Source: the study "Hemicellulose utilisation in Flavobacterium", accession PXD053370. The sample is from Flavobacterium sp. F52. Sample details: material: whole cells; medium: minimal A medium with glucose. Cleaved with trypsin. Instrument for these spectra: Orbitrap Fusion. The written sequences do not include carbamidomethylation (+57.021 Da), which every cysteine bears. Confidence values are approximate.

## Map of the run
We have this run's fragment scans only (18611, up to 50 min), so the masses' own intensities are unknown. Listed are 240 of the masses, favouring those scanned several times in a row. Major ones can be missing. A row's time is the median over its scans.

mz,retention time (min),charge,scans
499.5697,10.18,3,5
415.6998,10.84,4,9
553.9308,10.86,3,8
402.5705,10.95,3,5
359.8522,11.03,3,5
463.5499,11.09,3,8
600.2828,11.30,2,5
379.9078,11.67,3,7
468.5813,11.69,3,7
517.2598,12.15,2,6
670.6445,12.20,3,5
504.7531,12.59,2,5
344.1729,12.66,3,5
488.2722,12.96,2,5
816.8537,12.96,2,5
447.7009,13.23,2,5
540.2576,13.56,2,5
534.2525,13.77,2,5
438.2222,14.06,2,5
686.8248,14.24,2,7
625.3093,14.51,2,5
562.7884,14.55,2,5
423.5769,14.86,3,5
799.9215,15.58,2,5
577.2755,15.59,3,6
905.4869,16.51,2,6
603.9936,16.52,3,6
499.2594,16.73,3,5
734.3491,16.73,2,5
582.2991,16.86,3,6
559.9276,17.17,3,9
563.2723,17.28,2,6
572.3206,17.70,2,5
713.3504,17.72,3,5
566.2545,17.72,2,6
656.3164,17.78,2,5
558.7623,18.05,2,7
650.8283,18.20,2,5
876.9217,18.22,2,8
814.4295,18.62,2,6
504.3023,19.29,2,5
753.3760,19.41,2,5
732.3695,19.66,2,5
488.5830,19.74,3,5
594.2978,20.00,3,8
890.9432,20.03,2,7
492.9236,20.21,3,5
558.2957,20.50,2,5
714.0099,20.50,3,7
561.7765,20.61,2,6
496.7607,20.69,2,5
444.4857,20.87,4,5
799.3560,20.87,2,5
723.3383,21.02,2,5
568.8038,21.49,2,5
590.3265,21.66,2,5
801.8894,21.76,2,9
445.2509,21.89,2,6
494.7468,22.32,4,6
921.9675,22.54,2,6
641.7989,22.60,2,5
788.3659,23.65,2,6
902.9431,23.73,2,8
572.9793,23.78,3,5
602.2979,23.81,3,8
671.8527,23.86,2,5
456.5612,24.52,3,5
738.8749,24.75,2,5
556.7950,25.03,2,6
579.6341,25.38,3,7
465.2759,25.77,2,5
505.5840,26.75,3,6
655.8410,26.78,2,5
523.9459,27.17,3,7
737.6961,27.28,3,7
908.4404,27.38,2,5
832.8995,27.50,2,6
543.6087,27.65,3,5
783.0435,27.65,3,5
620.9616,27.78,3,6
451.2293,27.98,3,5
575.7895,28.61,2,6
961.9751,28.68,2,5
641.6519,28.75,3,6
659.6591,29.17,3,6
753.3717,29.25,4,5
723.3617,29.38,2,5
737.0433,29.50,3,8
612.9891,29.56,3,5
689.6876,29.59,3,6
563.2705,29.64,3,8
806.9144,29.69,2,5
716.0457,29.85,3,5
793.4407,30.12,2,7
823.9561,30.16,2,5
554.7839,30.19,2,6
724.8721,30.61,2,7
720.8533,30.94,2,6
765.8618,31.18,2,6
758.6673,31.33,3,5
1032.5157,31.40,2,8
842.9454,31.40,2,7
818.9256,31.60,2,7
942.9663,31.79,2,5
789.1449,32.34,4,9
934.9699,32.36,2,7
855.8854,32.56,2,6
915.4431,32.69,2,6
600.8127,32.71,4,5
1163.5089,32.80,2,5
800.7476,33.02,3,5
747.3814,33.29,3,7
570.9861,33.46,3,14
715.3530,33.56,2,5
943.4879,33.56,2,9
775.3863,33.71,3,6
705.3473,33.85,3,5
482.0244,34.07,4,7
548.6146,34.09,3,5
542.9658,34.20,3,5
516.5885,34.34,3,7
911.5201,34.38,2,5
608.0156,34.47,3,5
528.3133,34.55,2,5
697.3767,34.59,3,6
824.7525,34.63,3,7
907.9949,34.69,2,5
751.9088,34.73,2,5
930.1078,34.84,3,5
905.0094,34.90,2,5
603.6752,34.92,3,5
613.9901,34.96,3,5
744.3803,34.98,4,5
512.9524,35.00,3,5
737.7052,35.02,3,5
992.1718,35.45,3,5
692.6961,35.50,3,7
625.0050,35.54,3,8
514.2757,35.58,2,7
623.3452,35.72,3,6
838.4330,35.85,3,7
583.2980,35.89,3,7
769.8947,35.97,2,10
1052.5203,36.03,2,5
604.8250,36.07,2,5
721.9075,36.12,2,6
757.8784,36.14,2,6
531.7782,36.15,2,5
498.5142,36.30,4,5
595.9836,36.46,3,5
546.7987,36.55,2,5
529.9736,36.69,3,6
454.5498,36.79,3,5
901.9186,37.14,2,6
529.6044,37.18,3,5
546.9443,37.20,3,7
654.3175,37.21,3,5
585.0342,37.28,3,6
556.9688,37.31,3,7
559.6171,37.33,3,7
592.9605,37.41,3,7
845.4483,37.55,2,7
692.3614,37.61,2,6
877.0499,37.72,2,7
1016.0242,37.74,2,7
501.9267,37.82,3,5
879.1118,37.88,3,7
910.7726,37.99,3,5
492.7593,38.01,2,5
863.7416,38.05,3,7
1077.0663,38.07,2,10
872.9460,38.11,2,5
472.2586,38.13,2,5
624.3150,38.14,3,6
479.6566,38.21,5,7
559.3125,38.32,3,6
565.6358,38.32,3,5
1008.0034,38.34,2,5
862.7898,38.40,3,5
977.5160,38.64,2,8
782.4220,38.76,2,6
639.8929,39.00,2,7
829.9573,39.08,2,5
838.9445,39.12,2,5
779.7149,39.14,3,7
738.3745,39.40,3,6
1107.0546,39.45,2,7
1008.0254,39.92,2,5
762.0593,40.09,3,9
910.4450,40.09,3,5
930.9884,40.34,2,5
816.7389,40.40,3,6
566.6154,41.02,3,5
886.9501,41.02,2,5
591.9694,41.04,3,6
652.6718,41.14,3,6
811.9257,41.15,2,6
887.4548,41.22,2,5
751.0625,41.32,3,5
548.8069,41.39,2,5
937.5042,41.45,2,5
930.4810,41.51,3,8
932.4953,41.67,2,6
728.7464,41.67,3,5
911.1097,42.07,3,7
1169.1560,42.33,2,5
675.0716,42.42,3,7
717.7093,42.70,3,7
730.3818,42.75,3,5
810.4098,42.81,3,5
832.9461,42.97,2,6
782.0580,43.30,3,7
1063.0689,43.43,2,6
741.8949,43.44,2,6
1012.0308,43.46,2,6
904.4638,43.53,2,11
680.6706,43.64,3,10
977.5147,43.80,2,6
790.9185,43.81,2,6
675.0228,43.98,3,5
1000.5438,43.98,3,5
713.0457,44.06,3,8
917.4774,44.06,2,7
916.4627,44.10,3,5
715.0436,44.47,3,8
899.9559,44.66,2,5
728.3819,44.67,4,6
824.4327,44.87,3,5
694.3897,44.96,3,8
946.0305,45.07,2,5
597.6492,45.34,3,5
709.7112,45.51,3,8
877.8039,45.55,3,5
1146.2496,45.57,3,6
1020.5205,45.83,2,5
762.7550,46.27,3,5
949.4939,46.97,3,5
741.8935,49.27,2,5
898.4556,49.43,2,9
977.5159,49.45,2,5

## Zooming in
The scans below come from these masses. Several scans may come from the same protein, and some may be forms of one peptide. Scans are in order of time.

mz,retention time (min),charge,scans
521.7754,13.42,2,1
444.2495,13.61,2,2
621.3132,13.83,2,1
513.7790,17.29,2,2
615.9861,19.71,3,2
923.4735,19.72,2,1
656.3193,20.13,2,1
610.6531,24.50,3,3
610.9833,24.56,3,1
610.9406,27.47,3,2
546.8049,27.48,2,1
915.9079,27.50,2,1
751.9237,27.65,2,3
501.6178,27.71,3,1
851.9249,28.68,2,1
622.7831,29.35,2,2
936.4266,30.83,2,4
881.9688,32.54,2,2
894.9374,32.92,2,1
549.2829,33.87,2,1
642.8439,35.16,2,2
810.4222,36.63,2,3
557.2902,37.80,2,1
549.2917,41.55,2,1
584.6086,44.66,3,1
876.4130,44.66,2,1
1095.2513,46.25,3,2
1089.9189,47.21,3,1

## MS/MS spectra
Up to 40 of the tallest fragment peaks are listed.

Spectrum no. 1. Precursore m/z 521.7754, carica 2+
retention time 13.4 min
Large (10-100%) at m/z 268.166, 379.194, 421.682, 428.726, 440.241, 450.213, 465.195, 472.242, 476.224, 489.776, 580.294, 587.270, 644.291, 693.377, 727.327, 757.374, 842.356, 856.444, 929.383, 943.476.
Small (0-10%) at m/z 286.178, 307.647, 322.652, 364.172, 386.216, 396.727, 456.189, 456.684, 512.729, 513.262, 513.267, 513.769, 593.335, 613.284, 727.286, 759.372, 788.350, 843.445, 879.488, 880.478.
Annotated peaks:
y3 +M(+15.99)QR	450.213
y4 +H	587.270
y5 +G	644.291
y5++	322.652
y6 +L	757.374
y6++	379.194
y7 +V	856.444
y7++	428.726
y8 +S	943.476
y8++	472.242
b3 +VSV	286.178
b6 +LGH	593.335
y3-CH4SO	386.216
y5-CH4SO	580.294
y6-CH4SO	693.377
y7-CH4SO++	396.727
y8-CH4SO++	440.241
b3-H2O	268.166
p-CH4SO++	489.776
p-NH3++	513.262
Candidate peptides:
- VSVLGHM(+15.99)QR 0.99

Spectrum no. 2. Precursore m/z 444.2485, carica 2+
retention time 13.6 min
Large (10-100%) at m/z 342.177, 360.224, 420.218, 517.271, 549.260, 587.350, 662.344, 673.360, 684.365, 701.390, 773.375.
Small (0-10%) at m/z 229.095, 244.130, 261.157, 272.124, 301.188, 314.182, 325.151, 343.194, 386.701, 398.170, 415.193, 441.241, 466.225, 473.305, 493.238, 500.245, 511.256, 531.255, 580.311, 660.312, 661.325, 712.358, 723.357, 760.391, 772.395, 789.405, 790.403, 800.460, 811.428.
Annotated peaks:
y2 +NK	261.157
y3 +V	360.224
y4 +I	473.305
y5 +N	587.350
y6 +N	701.390
y7 +V	800.460
b4	415.193
y2-NH3	244.130
y3-NH3	343.194
y6-NH3	684.365
b4-NH3	398.170
b5-NH3	511.256
int(NN)	229.095
int(NNI)	342.177
int(VNNI)	441.241
Candidate peptides:
- SVNNIVNK 0.99
Another precursor seems to contribute: VQLESASR, charge 2, m/z 445.24; its peaks: y4 420.218, y5 549.260, y6 662.344, y7 790.403

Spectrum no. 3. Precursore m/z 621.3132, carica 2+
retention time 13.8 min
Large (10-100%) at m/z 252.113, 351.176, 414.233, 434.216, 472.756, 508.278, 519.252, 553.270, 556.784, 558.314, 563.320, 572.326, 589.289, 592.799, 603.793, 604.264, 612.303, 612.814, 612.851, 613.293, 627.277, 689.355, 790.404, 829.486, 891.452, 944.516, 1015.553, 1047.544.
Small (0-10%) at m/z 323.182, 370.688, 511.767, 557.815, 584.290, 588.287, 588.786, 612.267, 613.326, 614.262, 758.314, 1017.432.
Annotated peaks:
y5	519.252
y7 +GI	689.355
y8 +T	790.404
y9 +T	891.452
y11 +GV	1047.544
y12++ +H	592.799
b3 +GHG	252.113
b4 +V	351.176
b6 +TT	553.270
y12-NH3++	584.290
b5-H2O	434.216
a4	323.182
p-H2O++	612.303
Candidate peptides:
- GHGVTTGISAADR 0.99

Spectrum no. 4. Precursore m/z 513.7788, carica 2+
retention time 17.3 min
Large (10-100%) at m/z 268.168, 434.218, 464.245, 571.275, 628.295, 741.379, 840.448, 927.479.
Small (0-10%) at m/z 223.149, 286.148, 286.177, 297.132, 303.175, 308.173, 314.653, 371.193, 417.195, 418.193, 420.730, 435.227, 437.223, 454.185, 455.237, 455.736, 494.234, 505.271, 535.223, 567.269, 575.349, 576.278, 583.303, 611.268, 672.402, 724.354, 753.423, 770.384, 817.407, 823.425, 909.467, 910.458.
Compared with scan 1, the neutral mass is about 15.99 Da lighter. Recurring here: scan 1's b3. Shifted by that mass, divided by the ion's charge: scan 1's y3 to 434.218, y4 to 571.275, y5 to 628.295, y5++ to 314.653, y6 to 741.379.
Annotated peaks:
y2 +QR	303.175
y3 +M	434.218
y4 +H	571.275
y5 +G	628.295
y5++	314.653
y6 +L	741.379
y6++	371.193
y7 +V	840.448
y7++	420.730
y8 +S	927.479
y8++	464.245
b3 +VSV	286.177
y2-NH3	286.148
y3-NH3	417.195
y5-NH3	611.268
y6-NH3	724.354
y7-NH3	823.425
y8-H2O	909.467
y8-NH3	910.458
y8-H2O++	455.237
y8-NH3++	455.736
b3-H2O	268.168
p-NH3++	505.271
int(LGH)	308.173
int(GHMQ)	454.185
Candidate peptides:
- VSVLGHMQR 0.99

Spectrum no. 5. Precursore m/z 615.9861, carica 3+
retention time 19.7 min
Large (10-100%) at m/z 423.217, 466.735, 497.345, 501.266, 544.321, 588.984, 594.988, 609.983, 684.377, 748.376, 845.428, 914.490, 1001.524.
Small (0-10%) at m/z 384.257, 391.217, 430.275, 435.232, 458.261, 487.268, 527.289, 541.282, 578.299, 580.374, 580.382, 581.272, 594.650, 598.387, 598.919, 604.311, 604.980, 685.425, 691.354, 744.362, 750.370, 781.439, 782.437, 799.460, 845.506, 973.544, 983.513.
Annotated peaks:
y4	430.275
y5 +N	544.321
y6 +M(+15.99)	691.354
y7 +G	748.376
y8 +P	845.428
y8++	423.217
y9++ +S	466.735
y12++ +GGD	581.272
b4	384.257
b5 +L	497.345
b6 +T	598.387
b7 +S	685.425
b9 +GG	799.460
b10 +D	914.490
b11 +S	1001.524
b11++	501.266
b13++ +PG	578.299
b16++ +M(+15.99)NA	744.362
y5-NH3	527.289
y7-CH4SO	684.377
y8-CH4SO++	391.217
b6-H2O	580.382
b9-NH3	782.437
b11-H2O	983.513
b12-NH3++	541.282
p-CH4SO+++	594.650
p-H2O+++	609.983
Candidate peptides:
- KVGVLTSGGDSPGM(+15.99)NAAIR 0.99

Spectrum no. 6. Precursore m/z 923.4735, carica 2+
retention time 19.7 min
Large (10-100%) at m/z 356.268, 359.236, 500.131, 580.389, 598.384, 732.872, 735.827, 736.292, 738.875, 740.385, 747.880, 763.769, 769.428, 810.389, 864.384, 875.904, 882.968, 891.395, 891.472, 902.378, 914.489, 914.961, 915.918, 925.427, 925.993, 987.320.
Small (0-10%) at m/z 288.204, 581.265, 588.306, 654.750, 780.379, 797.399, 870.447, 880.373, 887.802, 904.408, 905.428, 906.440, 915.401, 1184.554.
Same neutral mass as scan 5, at another charge and at about the same time. The peaks in common include that scan's b6, b10 and y12++.
Annotated peaks:
y2 +IR	288.204
y3 +A	359.236
y12++	581.265
b6	598.384
b10	914.489
y13-CH4SO	1184.554
b6-H2O	580.389
p-CH4SO++	891.472
p-NH3++	914.961
Candidate peptides:
- KVGVLTSGGDSPGM(+15.99)NAAIR 0.90

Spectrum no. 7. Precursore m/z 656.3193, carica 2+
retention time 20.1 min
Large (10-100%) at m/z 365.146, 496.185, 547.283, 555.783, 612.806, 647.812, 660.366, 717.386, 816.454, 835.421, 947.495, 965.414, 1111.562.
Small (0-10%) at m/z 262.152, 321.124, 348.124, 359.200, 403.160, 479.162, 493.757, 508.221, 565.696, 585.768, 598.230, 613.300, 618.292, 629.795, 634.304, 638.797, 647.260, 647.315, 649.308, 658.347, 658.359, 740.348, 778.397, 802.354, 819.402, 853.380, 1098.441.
Annotated peaks:
y4	547.283
y5 +L	660.366
y6 +G	717.386
y6++	359.200
y7 +V	816.454
y8 +M	947.495
y9++ +Y	555.783
y10++ +N	612.806
b3 +SNY	365.146
b4 +M	496.185
b4-NH3	479.162
p-H2O++	647.315
p-NH3++	647.812
int(NYMV)	508.221
Candidate peptides:
- SNYMVGLREDK 0.99

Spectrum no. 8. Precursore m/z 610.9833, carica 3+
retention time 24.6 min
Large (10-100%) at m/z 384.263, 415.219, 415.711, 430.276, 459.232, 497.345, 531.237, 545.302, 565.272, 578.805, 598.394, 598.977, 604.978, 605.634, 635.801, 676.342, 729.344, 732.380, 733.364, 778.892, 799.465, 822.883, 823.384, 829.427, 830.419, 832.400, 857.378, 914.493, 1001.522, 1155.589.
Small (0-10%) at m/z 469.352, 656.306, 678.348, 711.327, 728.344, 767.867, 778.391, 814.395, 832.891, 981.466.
Compared with scan 5, the neutral mass is about 15.01 Da lighter. The peaks in common include scan 5's b4, b5, b6, b9, b10, b11 and y4. Moved by the same mass, divided by the ion's charge: that scan's y6 to 676.342, y7 to 733.364, y8 to 830.419, y8++ to 415.711, y9++ to 459.232.
Annotated peaks:
y4	430.276
y5 +N(+0.98)	545.302
y6 +M	676.342
y7 +G	733.364
y8 +P	830.419
y8++	415.711
y9++ +S	459.232
b4	384.263
b5 +L	497.345
b6 +T	598.394
b9 +SGG	799.465
b10 +D	914.493
b11 +S	1001.522
b13 +PG	1155.589
b16-NH3++	728.344
p-H2O+++	604.978
Candidate peptides:
- KVGVLTSGGDSPGMN(+0.98)AAIR 0.99

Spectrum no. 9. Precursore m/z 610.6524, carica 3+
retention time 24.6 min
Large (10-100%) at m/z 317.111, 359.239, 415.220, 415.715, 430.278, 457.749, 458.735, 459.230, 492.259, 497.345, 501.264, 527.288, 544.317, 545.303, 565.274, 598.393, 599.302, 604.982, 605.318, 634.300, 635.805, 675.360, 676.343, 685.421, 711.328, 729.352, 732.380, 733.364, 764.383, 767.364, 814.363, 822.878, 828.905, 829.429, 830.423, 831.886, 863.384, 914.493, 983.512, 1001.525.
Compared with scan 8, the neutral mass is about 0.99 Da lighter. Recurring here: that scan's b5, b6, b10, b11 and y4. Moved by the same mass, divided by the ion's charge: that scan's y5 to 544.317, y6 to 675.360, y7 to 732.380, y8 to 829.429, y8++ to 415.220.
Annotated peaks:
y3 +AIR	359.239
y4 +A	430.278
y5 +N	544.317
y6 +M	675.360
y7 +G	732.380
y8 +P	829.429
y8++	415.220
y9++ +S	458.735
b5	497.345
b6 +T	598.393
b7 +S	685.421
b10 +GGD	914.493
b10++	457.749
b11 +S	1001.525
b11++	501.264
y5-NH3	527.288
y16-H2O++	764.383
b11-H2O	983.512
b11-H2O++	492.259
p-NH3+++	604.982
int(SGGD)	317.111
Candidate peptides:
- KVGVLTSGGDSPGMNAAIR 0.99

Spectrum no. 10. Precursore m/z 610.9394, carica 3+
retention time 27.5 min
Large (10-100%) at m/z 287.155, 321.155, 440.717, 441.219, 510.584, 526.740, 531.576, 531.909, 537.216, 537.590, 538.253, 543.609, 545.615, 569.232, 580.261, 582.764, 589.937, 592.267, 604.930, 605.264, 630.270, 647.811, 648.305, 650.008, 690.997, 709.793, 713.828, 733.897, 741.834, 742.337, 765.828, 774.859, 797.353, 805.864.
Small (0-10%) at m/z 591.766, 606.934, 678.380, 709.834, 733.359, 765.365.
Annotated peaks:
y5	605.264
y6 +K	733.359
y7++ +F	440.717
y9++ +GD	526.740
y11++ +IE	647.811
y13++ +GM	741.834
y14++ +Q	805.864
b5	537.216
y13-CH4SO++	709.834
y14-NH3++	797.353
a3	321.155
p-H2O+++	604.930
y13++ M+1	742.337
Candidate peptides:
- GYQGMIEGDFKEM(+15.99)GPR 0.90

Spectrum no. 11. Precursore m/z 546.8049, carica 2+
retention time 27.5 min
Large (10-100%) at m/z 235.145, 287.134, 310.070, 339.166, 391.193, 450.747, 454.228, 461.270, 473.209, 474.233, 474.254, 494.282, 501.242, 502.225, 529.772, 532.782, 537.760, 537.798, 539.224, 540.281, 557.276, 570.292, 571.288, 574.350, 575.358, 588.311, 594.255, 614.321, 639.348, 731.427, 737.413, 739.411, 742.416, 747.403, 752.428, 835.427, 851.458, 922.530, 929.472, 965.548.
Annotated peaks:
y4	461.270
y5 +L	574.350
y6 +Y	737.413
y7 +N	851.458
y8-NH3++	474.254
b3-NH3	339.166
b4-H2O	501.242
b4-NH3	502.225
b5-H2O	614.321
b8-NH3	929.472
p-H2O++	537.798
Candidate peptides:
- QLNYLLNSK 0.99

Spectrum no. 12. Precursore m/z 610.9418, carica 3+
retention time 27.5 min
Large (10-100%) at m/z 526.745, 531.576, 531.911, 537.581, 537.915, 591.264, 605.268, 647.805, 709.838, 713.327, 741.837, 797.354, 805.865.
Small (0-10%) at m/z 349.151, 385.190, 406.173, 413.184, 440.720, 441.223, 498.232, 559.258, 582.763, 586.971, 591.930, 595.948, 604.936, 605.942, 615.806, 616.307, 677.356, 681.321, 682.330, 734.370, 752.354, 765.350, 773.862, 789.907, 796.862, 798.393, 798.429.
Same precursor as scan 10 and at about the same time. Recurring here: that scan's y5, y7++, y9++, y11++, y13++ and y14++.
Annotated peaks:
y5	605.268
y7++ +FK	440.720
y8++ +D	498.232
y9++ +G	526.745
y10++ +E	591.264
y11++ +I	647.805
y12++ +M	713.327
y13++ +G	741.837
y14++ +Q	805.865
y14+++	537.581
y15+++ +Y	591.930
b3 +GYQ	349.151
b4 +G	406.173
y11-CH4SO++	615.806
y13-CH4SO++	709.838
y14-CH4SO++	773.862
y14-H2O++	796.862
y14-NH3++	797.354
p-H2O+++	604.936
y14+++ M+1	537.915
y11-CH4SO++ M+1	616.307
Candidate peptides:
- GYQGMIEGDFKEM(+15.99)GPR 0.99

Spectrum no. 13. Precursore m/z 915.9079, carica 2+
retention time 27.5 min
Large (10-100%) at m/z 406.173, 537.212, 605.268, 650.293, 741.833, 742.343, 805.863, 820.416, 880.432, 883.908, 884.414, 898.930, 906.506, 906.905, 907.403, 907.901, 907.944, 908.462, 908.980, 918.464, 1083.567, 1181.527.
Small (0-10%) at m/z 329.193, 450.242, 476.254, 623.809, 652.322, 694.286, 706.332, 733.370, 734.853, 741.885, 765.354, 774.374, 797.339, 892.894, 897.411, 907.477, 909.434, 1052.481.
Same neutral mass as scan 12, at another charge and at about the same time. Recurring here: that scan's b4, y5, y13++ and y14++.
Annotated peaks:
y3 +GPR	329.193
y5 +EM(+15.99)	605.268
y6 +K	733.370
y7 +F	880.432
y9 +GD	1052.481
y10 +E	1181.527
y13++ +GMI	741.833
y14++ +Q	805.863
b4	406.173
b5 +M	537.212
b6 +I	650.293
p-CH4SO++	883.908
p-H2O++	906.905
p-NH3++	907.403
p-NH3++ M+1	907.901
Candidate peptides:
- GYQGMIEGDFKEM(+15.99)GPR 0.99

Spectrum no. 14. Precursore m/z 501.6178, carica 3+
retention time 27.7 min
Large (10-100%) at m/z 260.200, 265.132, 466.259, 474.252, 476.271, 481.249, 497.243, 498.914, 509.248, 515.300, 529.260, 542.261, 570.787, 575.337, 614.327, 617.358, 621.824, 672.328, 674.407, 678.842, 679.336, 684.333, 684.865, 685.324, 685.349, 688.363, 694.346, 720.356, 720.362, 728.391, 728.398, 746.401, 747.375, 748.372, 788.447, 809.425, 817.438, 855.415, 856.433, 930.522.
Annotated peaks:
y6	617.358
y7 +E	746.401
y8 +A	817.438
y9 +I	930.522
y10++ +V	515.300
b5	474.252
y7-H2O	728.391
Candidate peptides:
- SSSIVVIAEGDKIGK 0.90

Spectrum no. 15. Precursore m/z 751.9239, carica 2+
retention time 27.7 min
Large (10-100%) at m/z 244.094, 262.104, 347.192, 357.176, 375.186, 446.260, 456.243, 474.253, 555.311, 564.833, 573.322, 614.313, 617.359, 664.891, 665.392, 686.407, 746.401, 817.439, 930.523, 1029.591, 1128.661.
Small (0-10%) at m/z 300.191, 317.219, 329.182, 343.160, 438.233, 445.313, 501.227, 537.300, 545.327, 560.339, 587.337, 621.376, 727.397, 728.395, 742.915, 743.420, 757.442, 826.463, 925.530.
The same neutral mass as scan 14, in a different charge state and at about the same time. Shared peaks include scan 14's b5, y6, y7, y8 and y9.
Annotated peaks:
y3 +IGK	317.219
y4 +K	445.313
y5 +D	560.339
y6 +G	617.359
y7 +E	746.401
y8 +A	817.439
y9 +I	930.523
y10 +V	1029.591
y11 +V	1128.661
y11++	564.833
y12++ +I	621.376
y13++ +S	664.891
b3 +SSS	262.104
b4 +I	375.186
b5 +V	474.253
b6 +V	573.322
b7 +I	686.407
b8 +A	757.442
y3-NH3	300.191
y7-H2O	728.395
b3-H2O	244.094
b4-H2O	357.176
b5-H2O	456.243
b6-H2O	555.311
a4	347.192
a5	446.260
a6	545.327
p-H2O++	742.915
y13++ M+1	665.392
p-H2O++ M+1	743.420
Candidate peptides:
- SSSIVVIAEGDKIGK 0.99

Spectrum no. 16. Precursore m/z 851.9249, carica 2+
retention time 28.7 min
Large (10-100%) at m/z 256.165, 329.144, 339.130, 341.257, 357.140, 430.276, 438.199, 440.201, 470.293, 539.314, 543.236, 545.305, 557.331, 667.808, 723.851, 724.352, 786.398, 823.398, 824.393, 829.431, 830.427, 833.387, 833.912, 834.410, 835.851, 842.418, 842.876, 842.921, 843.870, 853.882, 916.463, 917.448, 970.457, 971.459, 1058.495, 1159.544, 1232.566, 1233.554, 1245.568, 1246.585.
Against scan 8, this peptide measures about 128.09 Da lighter. Shared peaks include that scan's y4, y5 and y8. Shifted by that mass: that scan's b4 to 256.165 (b3 here), b6 to 470.293 (b5 here), b10 to 786.398 (b9 here).
Annotated peaks:
y4	430.276
y5 +N(+0.98)	545.305
y8 +PGM	830.427
y9 +S	917.448
y13	1233.554
y14++ +T	667.808
y15++ +L	724.352
b3 +VGV	256.165
b5 +LT	470.293
b6 +S	557.331
b9 +GGD	786.398
b6-H2O	539.314
p-H2O++	842.921
int(GDSP)	357.140
Candidate peptides:
- VGVLTSGGDSPGMN(+0.98)AAIR 0.90

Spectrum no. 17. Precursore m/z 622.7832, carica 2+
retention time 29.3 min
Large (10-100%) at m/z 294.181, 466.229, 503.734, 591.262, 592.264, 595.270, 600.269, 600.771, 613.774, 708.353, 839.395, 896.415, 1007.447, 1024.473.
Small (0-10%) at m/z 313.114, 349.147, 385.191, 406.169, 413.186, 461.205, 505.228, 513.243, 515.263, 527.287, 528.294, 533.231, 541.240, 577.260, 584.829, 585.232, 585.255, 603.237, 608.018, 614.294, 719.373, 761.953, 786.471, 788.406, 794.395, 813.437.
Relative to scan 13, the neutral mass is about 586.25 Da lighter. Shared peaks include that scan's b4. Moved by the same mass: scan 13's y7 to 294.181 (y2 here), y9 to 466.229 (y4 here), y10 to 595.270 (y5 here).
Annotated peaks:
y2 +FK	294.181
y4 +GD	466.229
y5 +E	595.270
y6 +I	708.353
y7 +M	839.395
y8 +G	896.415
y9 +Q	1024.473
b3 +GYQ	349.147
b4 +G	406.169
y5-H2O	577.260
y9-NH3	1007.447
y9-H2O++	503.734
p-H2O++	613.774
Candidate peptides:
- GYQGMIEGDFK 0.99

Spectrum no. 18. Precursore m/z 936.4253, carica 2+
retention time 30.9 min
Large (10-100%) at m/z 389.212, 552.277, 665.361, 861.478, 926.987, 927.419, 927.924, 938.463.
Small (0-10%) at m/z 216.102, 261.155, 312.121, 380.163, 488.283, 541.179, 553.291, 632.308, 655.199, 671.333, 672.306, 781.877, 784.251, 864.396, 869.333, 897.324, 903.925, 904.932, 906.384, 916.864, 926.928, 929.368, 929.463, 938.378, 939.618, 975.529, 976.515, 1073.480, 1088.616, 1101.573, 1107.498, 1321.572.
Annotated peaks:
y2 +NK	261.155
y3 +Q	389.212
y4 +Y	552.277
y5 +L	665.361
y7 +PV	861.478
y8 +N	975.529
y9 +L	1088.616
b5	655.199
b6 +E	784.251
b7 +L	897.324
a7	869.333
p-H2O++	927.419
p-NH3++	927.924
Candidate peptides:
- M(+15.99)YNDDELNPVLYQNK 0.99

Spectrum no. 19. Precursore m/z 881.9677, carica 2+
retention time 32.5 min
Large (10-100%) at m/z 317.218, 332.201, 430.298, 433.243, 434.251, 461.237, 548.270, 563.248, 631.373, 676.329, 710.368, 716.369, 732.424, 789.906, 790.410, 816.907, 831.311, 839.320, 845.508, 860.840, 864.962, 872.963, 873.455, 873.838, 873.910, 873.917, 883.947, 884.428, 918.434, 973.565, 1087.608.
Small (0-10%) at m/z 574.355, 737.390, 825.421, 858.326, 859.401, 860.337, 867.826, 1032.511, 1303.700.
Annotated peaks:
y3 +AVK	317.218
y4 +I	430.298
y6 +GS	574.355
y7 +G	631.373
y8 +T	732.424
y9 +I	845.508
y10 +Q	973.565
y11 +N	1087.608
y15++	716.369
y16++ +F	789.906
y17++ +A	825.421
b3 +IAF	332.201
b4 +E	461.237
b5 +S	548.270
b7 +GA	676.329
b9 +NQ	918.434
y17-NH3++	816.907
a4	433.243
p-H2O++	872.963
p-NH3++	873.455
y16++ M+1	790.410
Candidate peptides:
- IAFESGANQITGGSIAVK 0.99

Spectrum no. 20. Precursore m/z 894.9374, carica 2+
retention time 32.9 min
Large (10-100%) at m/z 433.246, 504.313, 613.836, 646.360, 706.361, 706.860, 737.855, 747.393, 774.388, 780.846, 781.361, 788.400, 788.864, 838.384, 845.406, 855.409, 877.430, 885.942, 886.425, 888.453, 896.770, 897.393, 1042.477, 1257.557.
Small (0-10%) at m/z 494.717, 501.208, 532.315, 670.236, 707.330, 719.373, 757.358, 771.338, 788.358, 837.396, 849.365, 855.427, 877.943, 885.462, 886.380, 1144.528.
Annotated peaks:
y6	781.361
y7 +G	838.384
y9 +GF	1042.477
y11 +NT	1257.557
y13++ +GV	707.330
y14++ +Y	788.864
y15++ +I	845.406
b4	433.246
b5 +V	532.315
b6 +N	646.360
b7 +T	747.393
y7-CH4SO	774.388
p-H2O++	885.942
p-NH3++	886.425
Candidate peptides:
- VIYGVNTGFGPM(+15.99)AQYR 0.99

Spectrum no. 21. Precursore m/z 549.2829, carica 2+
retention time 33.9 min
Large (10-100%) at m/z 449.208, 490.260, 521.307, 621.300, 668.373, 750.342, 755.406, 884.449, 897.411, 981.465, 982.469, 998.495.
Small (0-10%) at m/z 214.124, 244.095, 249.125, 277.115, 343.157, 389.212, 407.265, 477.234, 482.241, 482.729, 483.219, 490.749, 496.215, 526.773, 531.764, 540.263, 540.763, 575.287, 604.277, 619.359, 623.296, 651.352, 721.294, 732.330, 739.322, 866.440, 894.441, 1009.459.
Annotated peaks:
y3 +FLK	407.265
y4 +N	521.307
y5 +F	668.373
y6 +S	755.406
y7 +E	884.449
y8 +N	998.495
b3 +VNE	343.157
y5-NH3	651.352
y7-H2O	866.440
y8-NH3	981.465
y8-H2O++	490.749
int(SFNF)	496.215
y8-NH3 M+1	982.469
Candidate peptides:
- VNESFNFLK 0.99

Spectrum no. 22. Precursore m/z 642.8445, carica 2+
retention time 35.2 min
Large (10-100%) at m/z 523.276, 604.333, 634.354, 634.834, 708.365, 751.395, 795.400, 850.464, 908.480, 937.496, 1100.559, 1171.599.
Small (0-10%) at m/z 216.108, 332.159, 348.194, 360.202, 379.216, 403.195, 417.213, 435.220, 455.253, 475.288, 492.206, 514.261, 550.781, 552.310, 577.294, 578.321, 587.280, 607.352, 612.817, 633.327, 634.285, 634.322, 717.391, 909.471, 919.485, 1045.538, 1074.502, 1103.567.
Annotated peaks:
y4	475.288
y5 +E	604.333
y6 +F	751.395
y7 +V	850.464
y8 +S	937.496
y9 +Y	1100.559
y9++	550.781
y10 +A	1171.599
b3 +LAY	348.194
b4 +S	435.220
y8-H2O	919.485
y10-H2O++	577.294
b4-H2O	417.213
p-NH3++	634.322
int(FEQS)	492.206
Candidate peptides:
- LAYSVFEQSIK 0.99

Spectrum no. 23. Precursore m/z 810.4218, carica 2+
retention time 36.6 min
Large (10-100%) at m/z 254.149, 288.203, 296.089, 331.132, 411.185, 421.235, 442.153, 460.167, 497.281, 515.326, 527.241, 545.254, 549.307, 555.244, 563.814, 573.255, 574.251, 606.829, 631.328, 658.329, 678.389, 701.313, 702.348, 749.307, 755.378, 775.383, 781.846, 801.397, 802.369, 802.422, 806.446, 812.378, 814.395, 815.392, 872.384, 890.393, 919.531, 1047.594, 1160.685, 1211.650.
Annotated peaks:
y2 +IR	288.203
y4 +NL	515.326
y5 +Y	678.389
y6 +Q	806.446
y7 +L	919.531
y8 +Q	1047.594
y9 +I	1160.685
b4	460.167
b5 +I	573.255
b6 +Q	701.313
b7 +L	814.395
b4-H2O	442.153
b5-H2O	555.244
a5	545.254
Candidate peptides:
- ESDQIQLQYNLIR 0.99

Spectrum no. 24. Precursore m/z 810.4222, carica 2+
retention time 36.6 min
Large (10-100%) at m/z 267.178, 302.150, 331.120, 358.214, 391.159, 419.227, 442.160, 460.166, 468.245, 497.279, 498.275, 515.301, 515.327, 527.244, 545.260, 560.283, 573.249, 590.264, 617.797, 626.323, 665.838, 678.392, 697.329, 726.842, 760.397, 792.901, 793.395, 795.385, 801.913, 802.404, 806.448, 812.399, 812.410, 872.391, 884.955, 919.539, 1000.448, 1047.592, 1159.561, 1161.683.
The same precursor as scan 23 and at about the same time. Shared peaks include that scan's b4, b5, y4, y5, y6, y7 and y8.
Annotated peaks:
y4	515.327
y5 +Y	678.392
y6 +Q	806.448
y7 +L	919.539
y8 +Q	1047.592
b4	460.166
b5 +I	573.249
b4-H2O	442.160
p-NH3++	801.913
Candidate peptides:
- ESDQIQLQYNLIR 0.99

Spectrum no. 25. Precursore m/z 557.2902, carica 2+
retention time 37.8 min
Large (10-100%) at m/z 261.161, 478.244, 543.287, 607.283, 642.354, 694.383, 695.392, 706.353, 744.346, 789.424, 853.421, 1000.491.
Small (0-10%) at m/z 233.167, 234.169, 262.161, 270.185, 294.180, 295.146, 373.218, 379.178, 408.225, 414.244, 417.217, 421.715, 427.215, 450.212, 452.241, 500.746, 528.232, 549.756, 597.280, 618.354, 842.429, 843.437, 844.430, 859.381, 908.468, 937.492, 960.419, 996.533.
Annotated peaks:
y3 +M(+15.99)GR	379.178
y4 +V	478.244
y5 +E	607.283
y6 +V	706.353
y7 +F	853.421
y7++	427.215
y8 +F	1000.491
y8++	500.746
b2 +LF	261.161
b3 +F	408.225
y4-CH4SO	414.244
y5-CH4SO	543.287
y5-H2O++	295.146
y6-CH4SO	642.354
y7-CH4SO	789.424
a2	233.167
Candidate peptides:
- LFFVEVM(+15.99)GR 0.99

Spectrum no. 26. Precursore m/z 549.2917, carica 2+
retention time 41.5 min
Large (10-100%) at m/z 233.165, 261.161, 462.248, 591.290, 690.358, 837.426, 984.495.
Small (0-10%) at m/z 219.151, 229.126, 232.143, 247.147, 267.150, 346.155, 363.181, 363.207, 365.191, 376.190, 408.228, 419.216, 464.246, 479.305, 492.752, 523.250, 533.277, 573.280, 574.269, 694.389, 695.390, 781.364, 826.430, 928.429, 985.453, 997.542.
Compared with scan 25, this peptide measures about 16.00 Da lighter. Recurring here: that scan's b2 and b3. Moved by the same mass: scan 25's y3 to 363.181, y4 to 462.248, y5 to 591.290, y6 to 690.358, y7 to 837.426.
Annotated peaks:
y3 +MGR	363.181
y4 +V	462.248
y5 +E	591.290
y6 +V	690.358
y7 +F	837.426
y7++	419.216
y8 +F	984.495
y8++	492.752
b2 +LF	261.161
b3 +F	408.228
y3-NH3	346.155
y5-H2O	573.280
y5-NH3	574.269
a2	233.165
int(FFVE)	523.250
Candidate peptides:
- LFFVEVMGR 0.99

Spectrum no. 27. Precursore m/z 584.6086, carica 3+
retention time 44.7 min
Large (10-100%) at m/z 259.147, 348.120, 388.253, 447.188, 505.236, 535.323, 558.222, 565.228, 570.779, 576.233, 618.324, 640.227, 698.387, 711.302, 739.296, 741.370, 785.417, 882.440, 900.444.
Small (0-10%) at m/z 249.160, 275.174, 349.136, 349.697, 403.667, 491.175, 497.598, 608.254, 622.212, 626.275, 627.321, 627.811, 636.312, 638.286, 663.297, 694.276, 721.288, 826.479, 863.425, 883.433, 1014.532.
Annotated peaks:
y2 +QK	275.174
y3 +L	388.253
y4 +F	535.323
y5 +Y	698.387
y5++	349.697
y6 +S	785.417
y7 +D	900.444
b3 +TDM	348.120
b4 +V	447.188
b5 +E	576.233
b6 +Y	739.296
y7-H2O	882.440
b5-H2O	558.222
b6-H2O	721.288
a6	711.302
Candidate peptides:
- TDMVEYIDSYFLQK 0.99

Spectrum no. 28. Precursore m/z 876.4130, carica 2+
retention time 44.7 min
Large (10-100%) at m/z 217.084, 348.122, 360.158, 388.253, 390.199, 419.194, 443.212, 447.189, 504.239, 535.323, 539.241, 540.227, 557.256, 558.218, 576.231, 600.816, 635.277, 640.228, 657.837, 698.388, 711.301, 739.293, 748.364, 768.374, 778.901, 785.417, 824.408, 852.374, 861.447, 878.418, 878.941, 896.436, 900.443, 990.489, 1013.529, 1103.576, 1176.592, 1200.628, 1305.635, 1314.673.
The same neutral mass as scan 27, at another charge and at about the same time. Recurring here: that scan's b4, b5, b6, y3, y4, y5, y6 and y7.
Annotated peaks:
y3 +LQK	388.253
y4 +F	535.323
y5 +Y	698.388
y6 +S	785.417
y7 +D	900.443
y8 +I	1013.529
y9 +Y	1176.592
y10 +E	1305.635
y12++ +MV	768.374
b2 +TD	217.084
b3 +M	348.122
b4 +V	447.189
b5 +E	576.231
b6 +Y	739.293
b7 +I	852.374
b5-H2O	558.218
a4	419.194
a6	711.301
int(MVE)	360.158
Candidate peptides:
- TDMVEYIDSYFLQK 0.99

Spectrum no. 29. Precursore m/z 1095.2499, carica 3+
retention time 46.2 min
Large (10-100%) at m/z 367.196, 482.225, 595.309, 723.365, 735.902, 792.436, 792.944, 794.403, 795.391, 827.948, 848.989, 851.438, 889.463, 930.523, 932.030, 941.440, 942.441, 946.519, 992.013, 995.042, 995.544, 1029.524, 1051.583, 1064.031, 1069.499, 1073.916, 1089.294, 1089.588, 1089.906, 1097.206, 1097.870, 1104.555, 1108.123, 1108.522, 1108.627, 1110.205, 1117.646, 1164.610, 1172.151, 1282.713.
Annotated peaks:
y3 +GYK	367.196
y4 +D	482.225
y5 +L	595.309
y6 +Q	723.365
y7 +A	794.403
y8 +M(+15.99)	941.440
y9 +Q	1069.499
y19++	1064.031
b16++	735.902
b17++ +I	792.436
b18++ +L	848.989
b19++ +Y	930.523
b20++ +E	995.042
b21++ +I	1051.583
b22++ +I	1108.123
b23++ +Q	1172.151
p-CH4SO+++	1073.916
p-NH3+++	1089.588
b22++ M+1	1108.627
Candidate peptides:
- VLPIAVHGDAAIAGQGILYEIIQM(+15.99)AQLDGYK 0.90

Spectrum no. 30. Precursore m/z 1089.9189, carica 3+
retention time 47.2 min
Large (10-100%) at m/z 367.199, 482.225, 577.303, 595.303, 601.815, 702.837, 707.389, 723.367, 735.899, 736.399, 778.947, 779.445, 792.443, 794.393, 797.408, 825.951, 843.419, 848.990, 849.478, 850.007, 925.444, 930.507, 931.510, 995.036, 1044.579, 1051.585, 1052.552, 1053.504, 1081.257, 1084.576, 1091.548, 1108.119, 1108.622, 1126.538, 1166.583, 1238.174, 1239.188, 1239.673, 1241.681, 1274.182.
Compared with scan 29, the neutral mass is about 15.99 Da lighter. Shared peaks include that scan's b20++, b21++, b22++, y3, y4, y5, y6 and y7. Shifted by that mass: scan 29's y8 to 925.444, y9 to 1053.504.
Annotated peaks:
y3 +GYK	367.199
y4 +D	482.225
y5 +L	595.303
y6 +Q	723.367
y7 +A	794.393
y8 +M	925.444
y9 +Q	1053.504
y10 +I	1166.583
b11	1044.579
b15++	707.389
b16++ +G	735.899
b17++ +I	792.443
b18++ +L	848.990
b19++ +Y	930.507
b20++ +E	995.036
b21++ +I	1051.585
b22++ +I	1108.119
y5-H2O	577.303
b16++ M+1	736.399
b22++ M+1	1108.622
Candidate peptides:
- VLPIAVHGDAAIAGQGILYEIIQMAQLDGYK 0.99

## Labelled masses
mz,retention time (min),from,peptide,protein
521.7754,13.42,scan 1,VSVLGHM(+15.99)QR,pfkA
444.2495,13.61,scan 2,SVNNIVNK,pfkA
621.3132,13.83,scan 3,GHGVTTGISAADR,-
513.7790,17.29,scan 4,VSVLGHMQR,pfkA
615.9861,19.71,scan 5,KVGVLTSGGDSPGM(+15.99)NAAIR,pfkA
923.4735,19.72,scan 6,KVGVLTSGGDSPGM(+15.99)NAAIR,pfkA
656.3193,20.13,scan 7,SNYMVGLREDK,pfkA
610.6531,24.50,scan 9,KVGVLTSGGDSPGMNAAIR,pfkA
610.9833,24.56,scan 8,KVGVLTSGGDSPGMN(+0.98)AAIR,pfkA
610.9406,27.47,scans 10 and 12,GYQGMIEGDFKEM(+15.99)GPR,pfkA
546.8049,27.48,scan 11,QLNYLLNSK,Histidine ammonia-lyase (A0A444W2R8)
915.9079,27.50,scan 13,GYQGMIEGDFKEM(+15.99)GPR,pfkA
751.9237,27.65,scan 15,SSSIVVIAEGDKIGK,pfkA
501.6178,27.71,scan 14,SSSIVVIAEGDKIGK,pfkA
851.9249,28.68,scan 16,VGVLTSGGDSPGMN(+0.98)AAIR,pfkA
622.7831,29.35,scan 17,GYQGMIEGDFK,pfkA
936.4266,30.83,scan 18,M(+15.99)YNDDELNPVLYQNK,DUF4254 domain-containing protein (A0AAC9D1H2)
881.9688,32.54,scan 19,IAFESGANQITGGSIAVK,hisA
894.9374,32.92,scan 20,VIYGVNTGFGPM(+15.99)AQYR,Histidine ammonia-lyase (A0A444W2R8)
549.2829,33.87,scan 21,VNESFNFLK,Histidine ammonia-lyase (A0A444W2R8)
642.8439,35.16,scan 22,LAYSVFEQSIK,DUF4254 domain-containing protein (A0AAC9D1H2)
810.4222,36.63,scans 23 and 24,ESDQIQLQYNLIR,Histidine ammonia-lyase (A0A444W2R8)
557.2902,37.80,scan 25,LFFVEVM(+15.99)GR,pfkA
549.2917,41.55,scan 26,LFFVEVMGR,pfkA
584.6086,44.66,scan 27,TDMVEYIDSYFLQK,DUF4254 domain-containing protein (A0AAC9D1H2)
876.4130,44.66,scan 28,TDMVEYIDSYFLQK,DUF4254 domain-containing protein (A0AAC9D1H2)
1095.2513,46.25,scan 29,VLPIAVHGDAAIAGQGILYEIIQM(+15.99)AQLDGYK,-
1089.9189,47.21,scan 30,VLPIAVHGDAAIAGQGILYEIIQMAQLDGYK,-

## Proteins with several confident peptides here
- Scans 1, 2, 4, 5, 6, 7, 8, 9, 10, 12, 13, 14, 15, 16, 17, 25 and 26: 9 peptides of ATP-dependent 6-phosphofructokinase (pfkA, A0A1G5HEW4, Flavobacterium anhuiense). These scans cover residues 7-25, 44-67, 168-176, 219-233, 253-261 and 289-299 of its 328 residues.
- Scans 11, 20, 21, 23 and 24: 4 peptides of Histidine ammonia-lyase (NU08_0704, A0A444W2R8, Flavobacterium anhuiense). These scans cover residues 33-41, 48-63, 66-78 and 363-371 of its 506 residues.
- Scans 18, 22, 27 and 28: 3 peptides of DUF4254 domain-containing protein (BB050_01565, A0AAC9D1H2, Flavobacterium anhuiense). These scans cover residues 5-15, 82-95 and 186-200 of its 201 residues.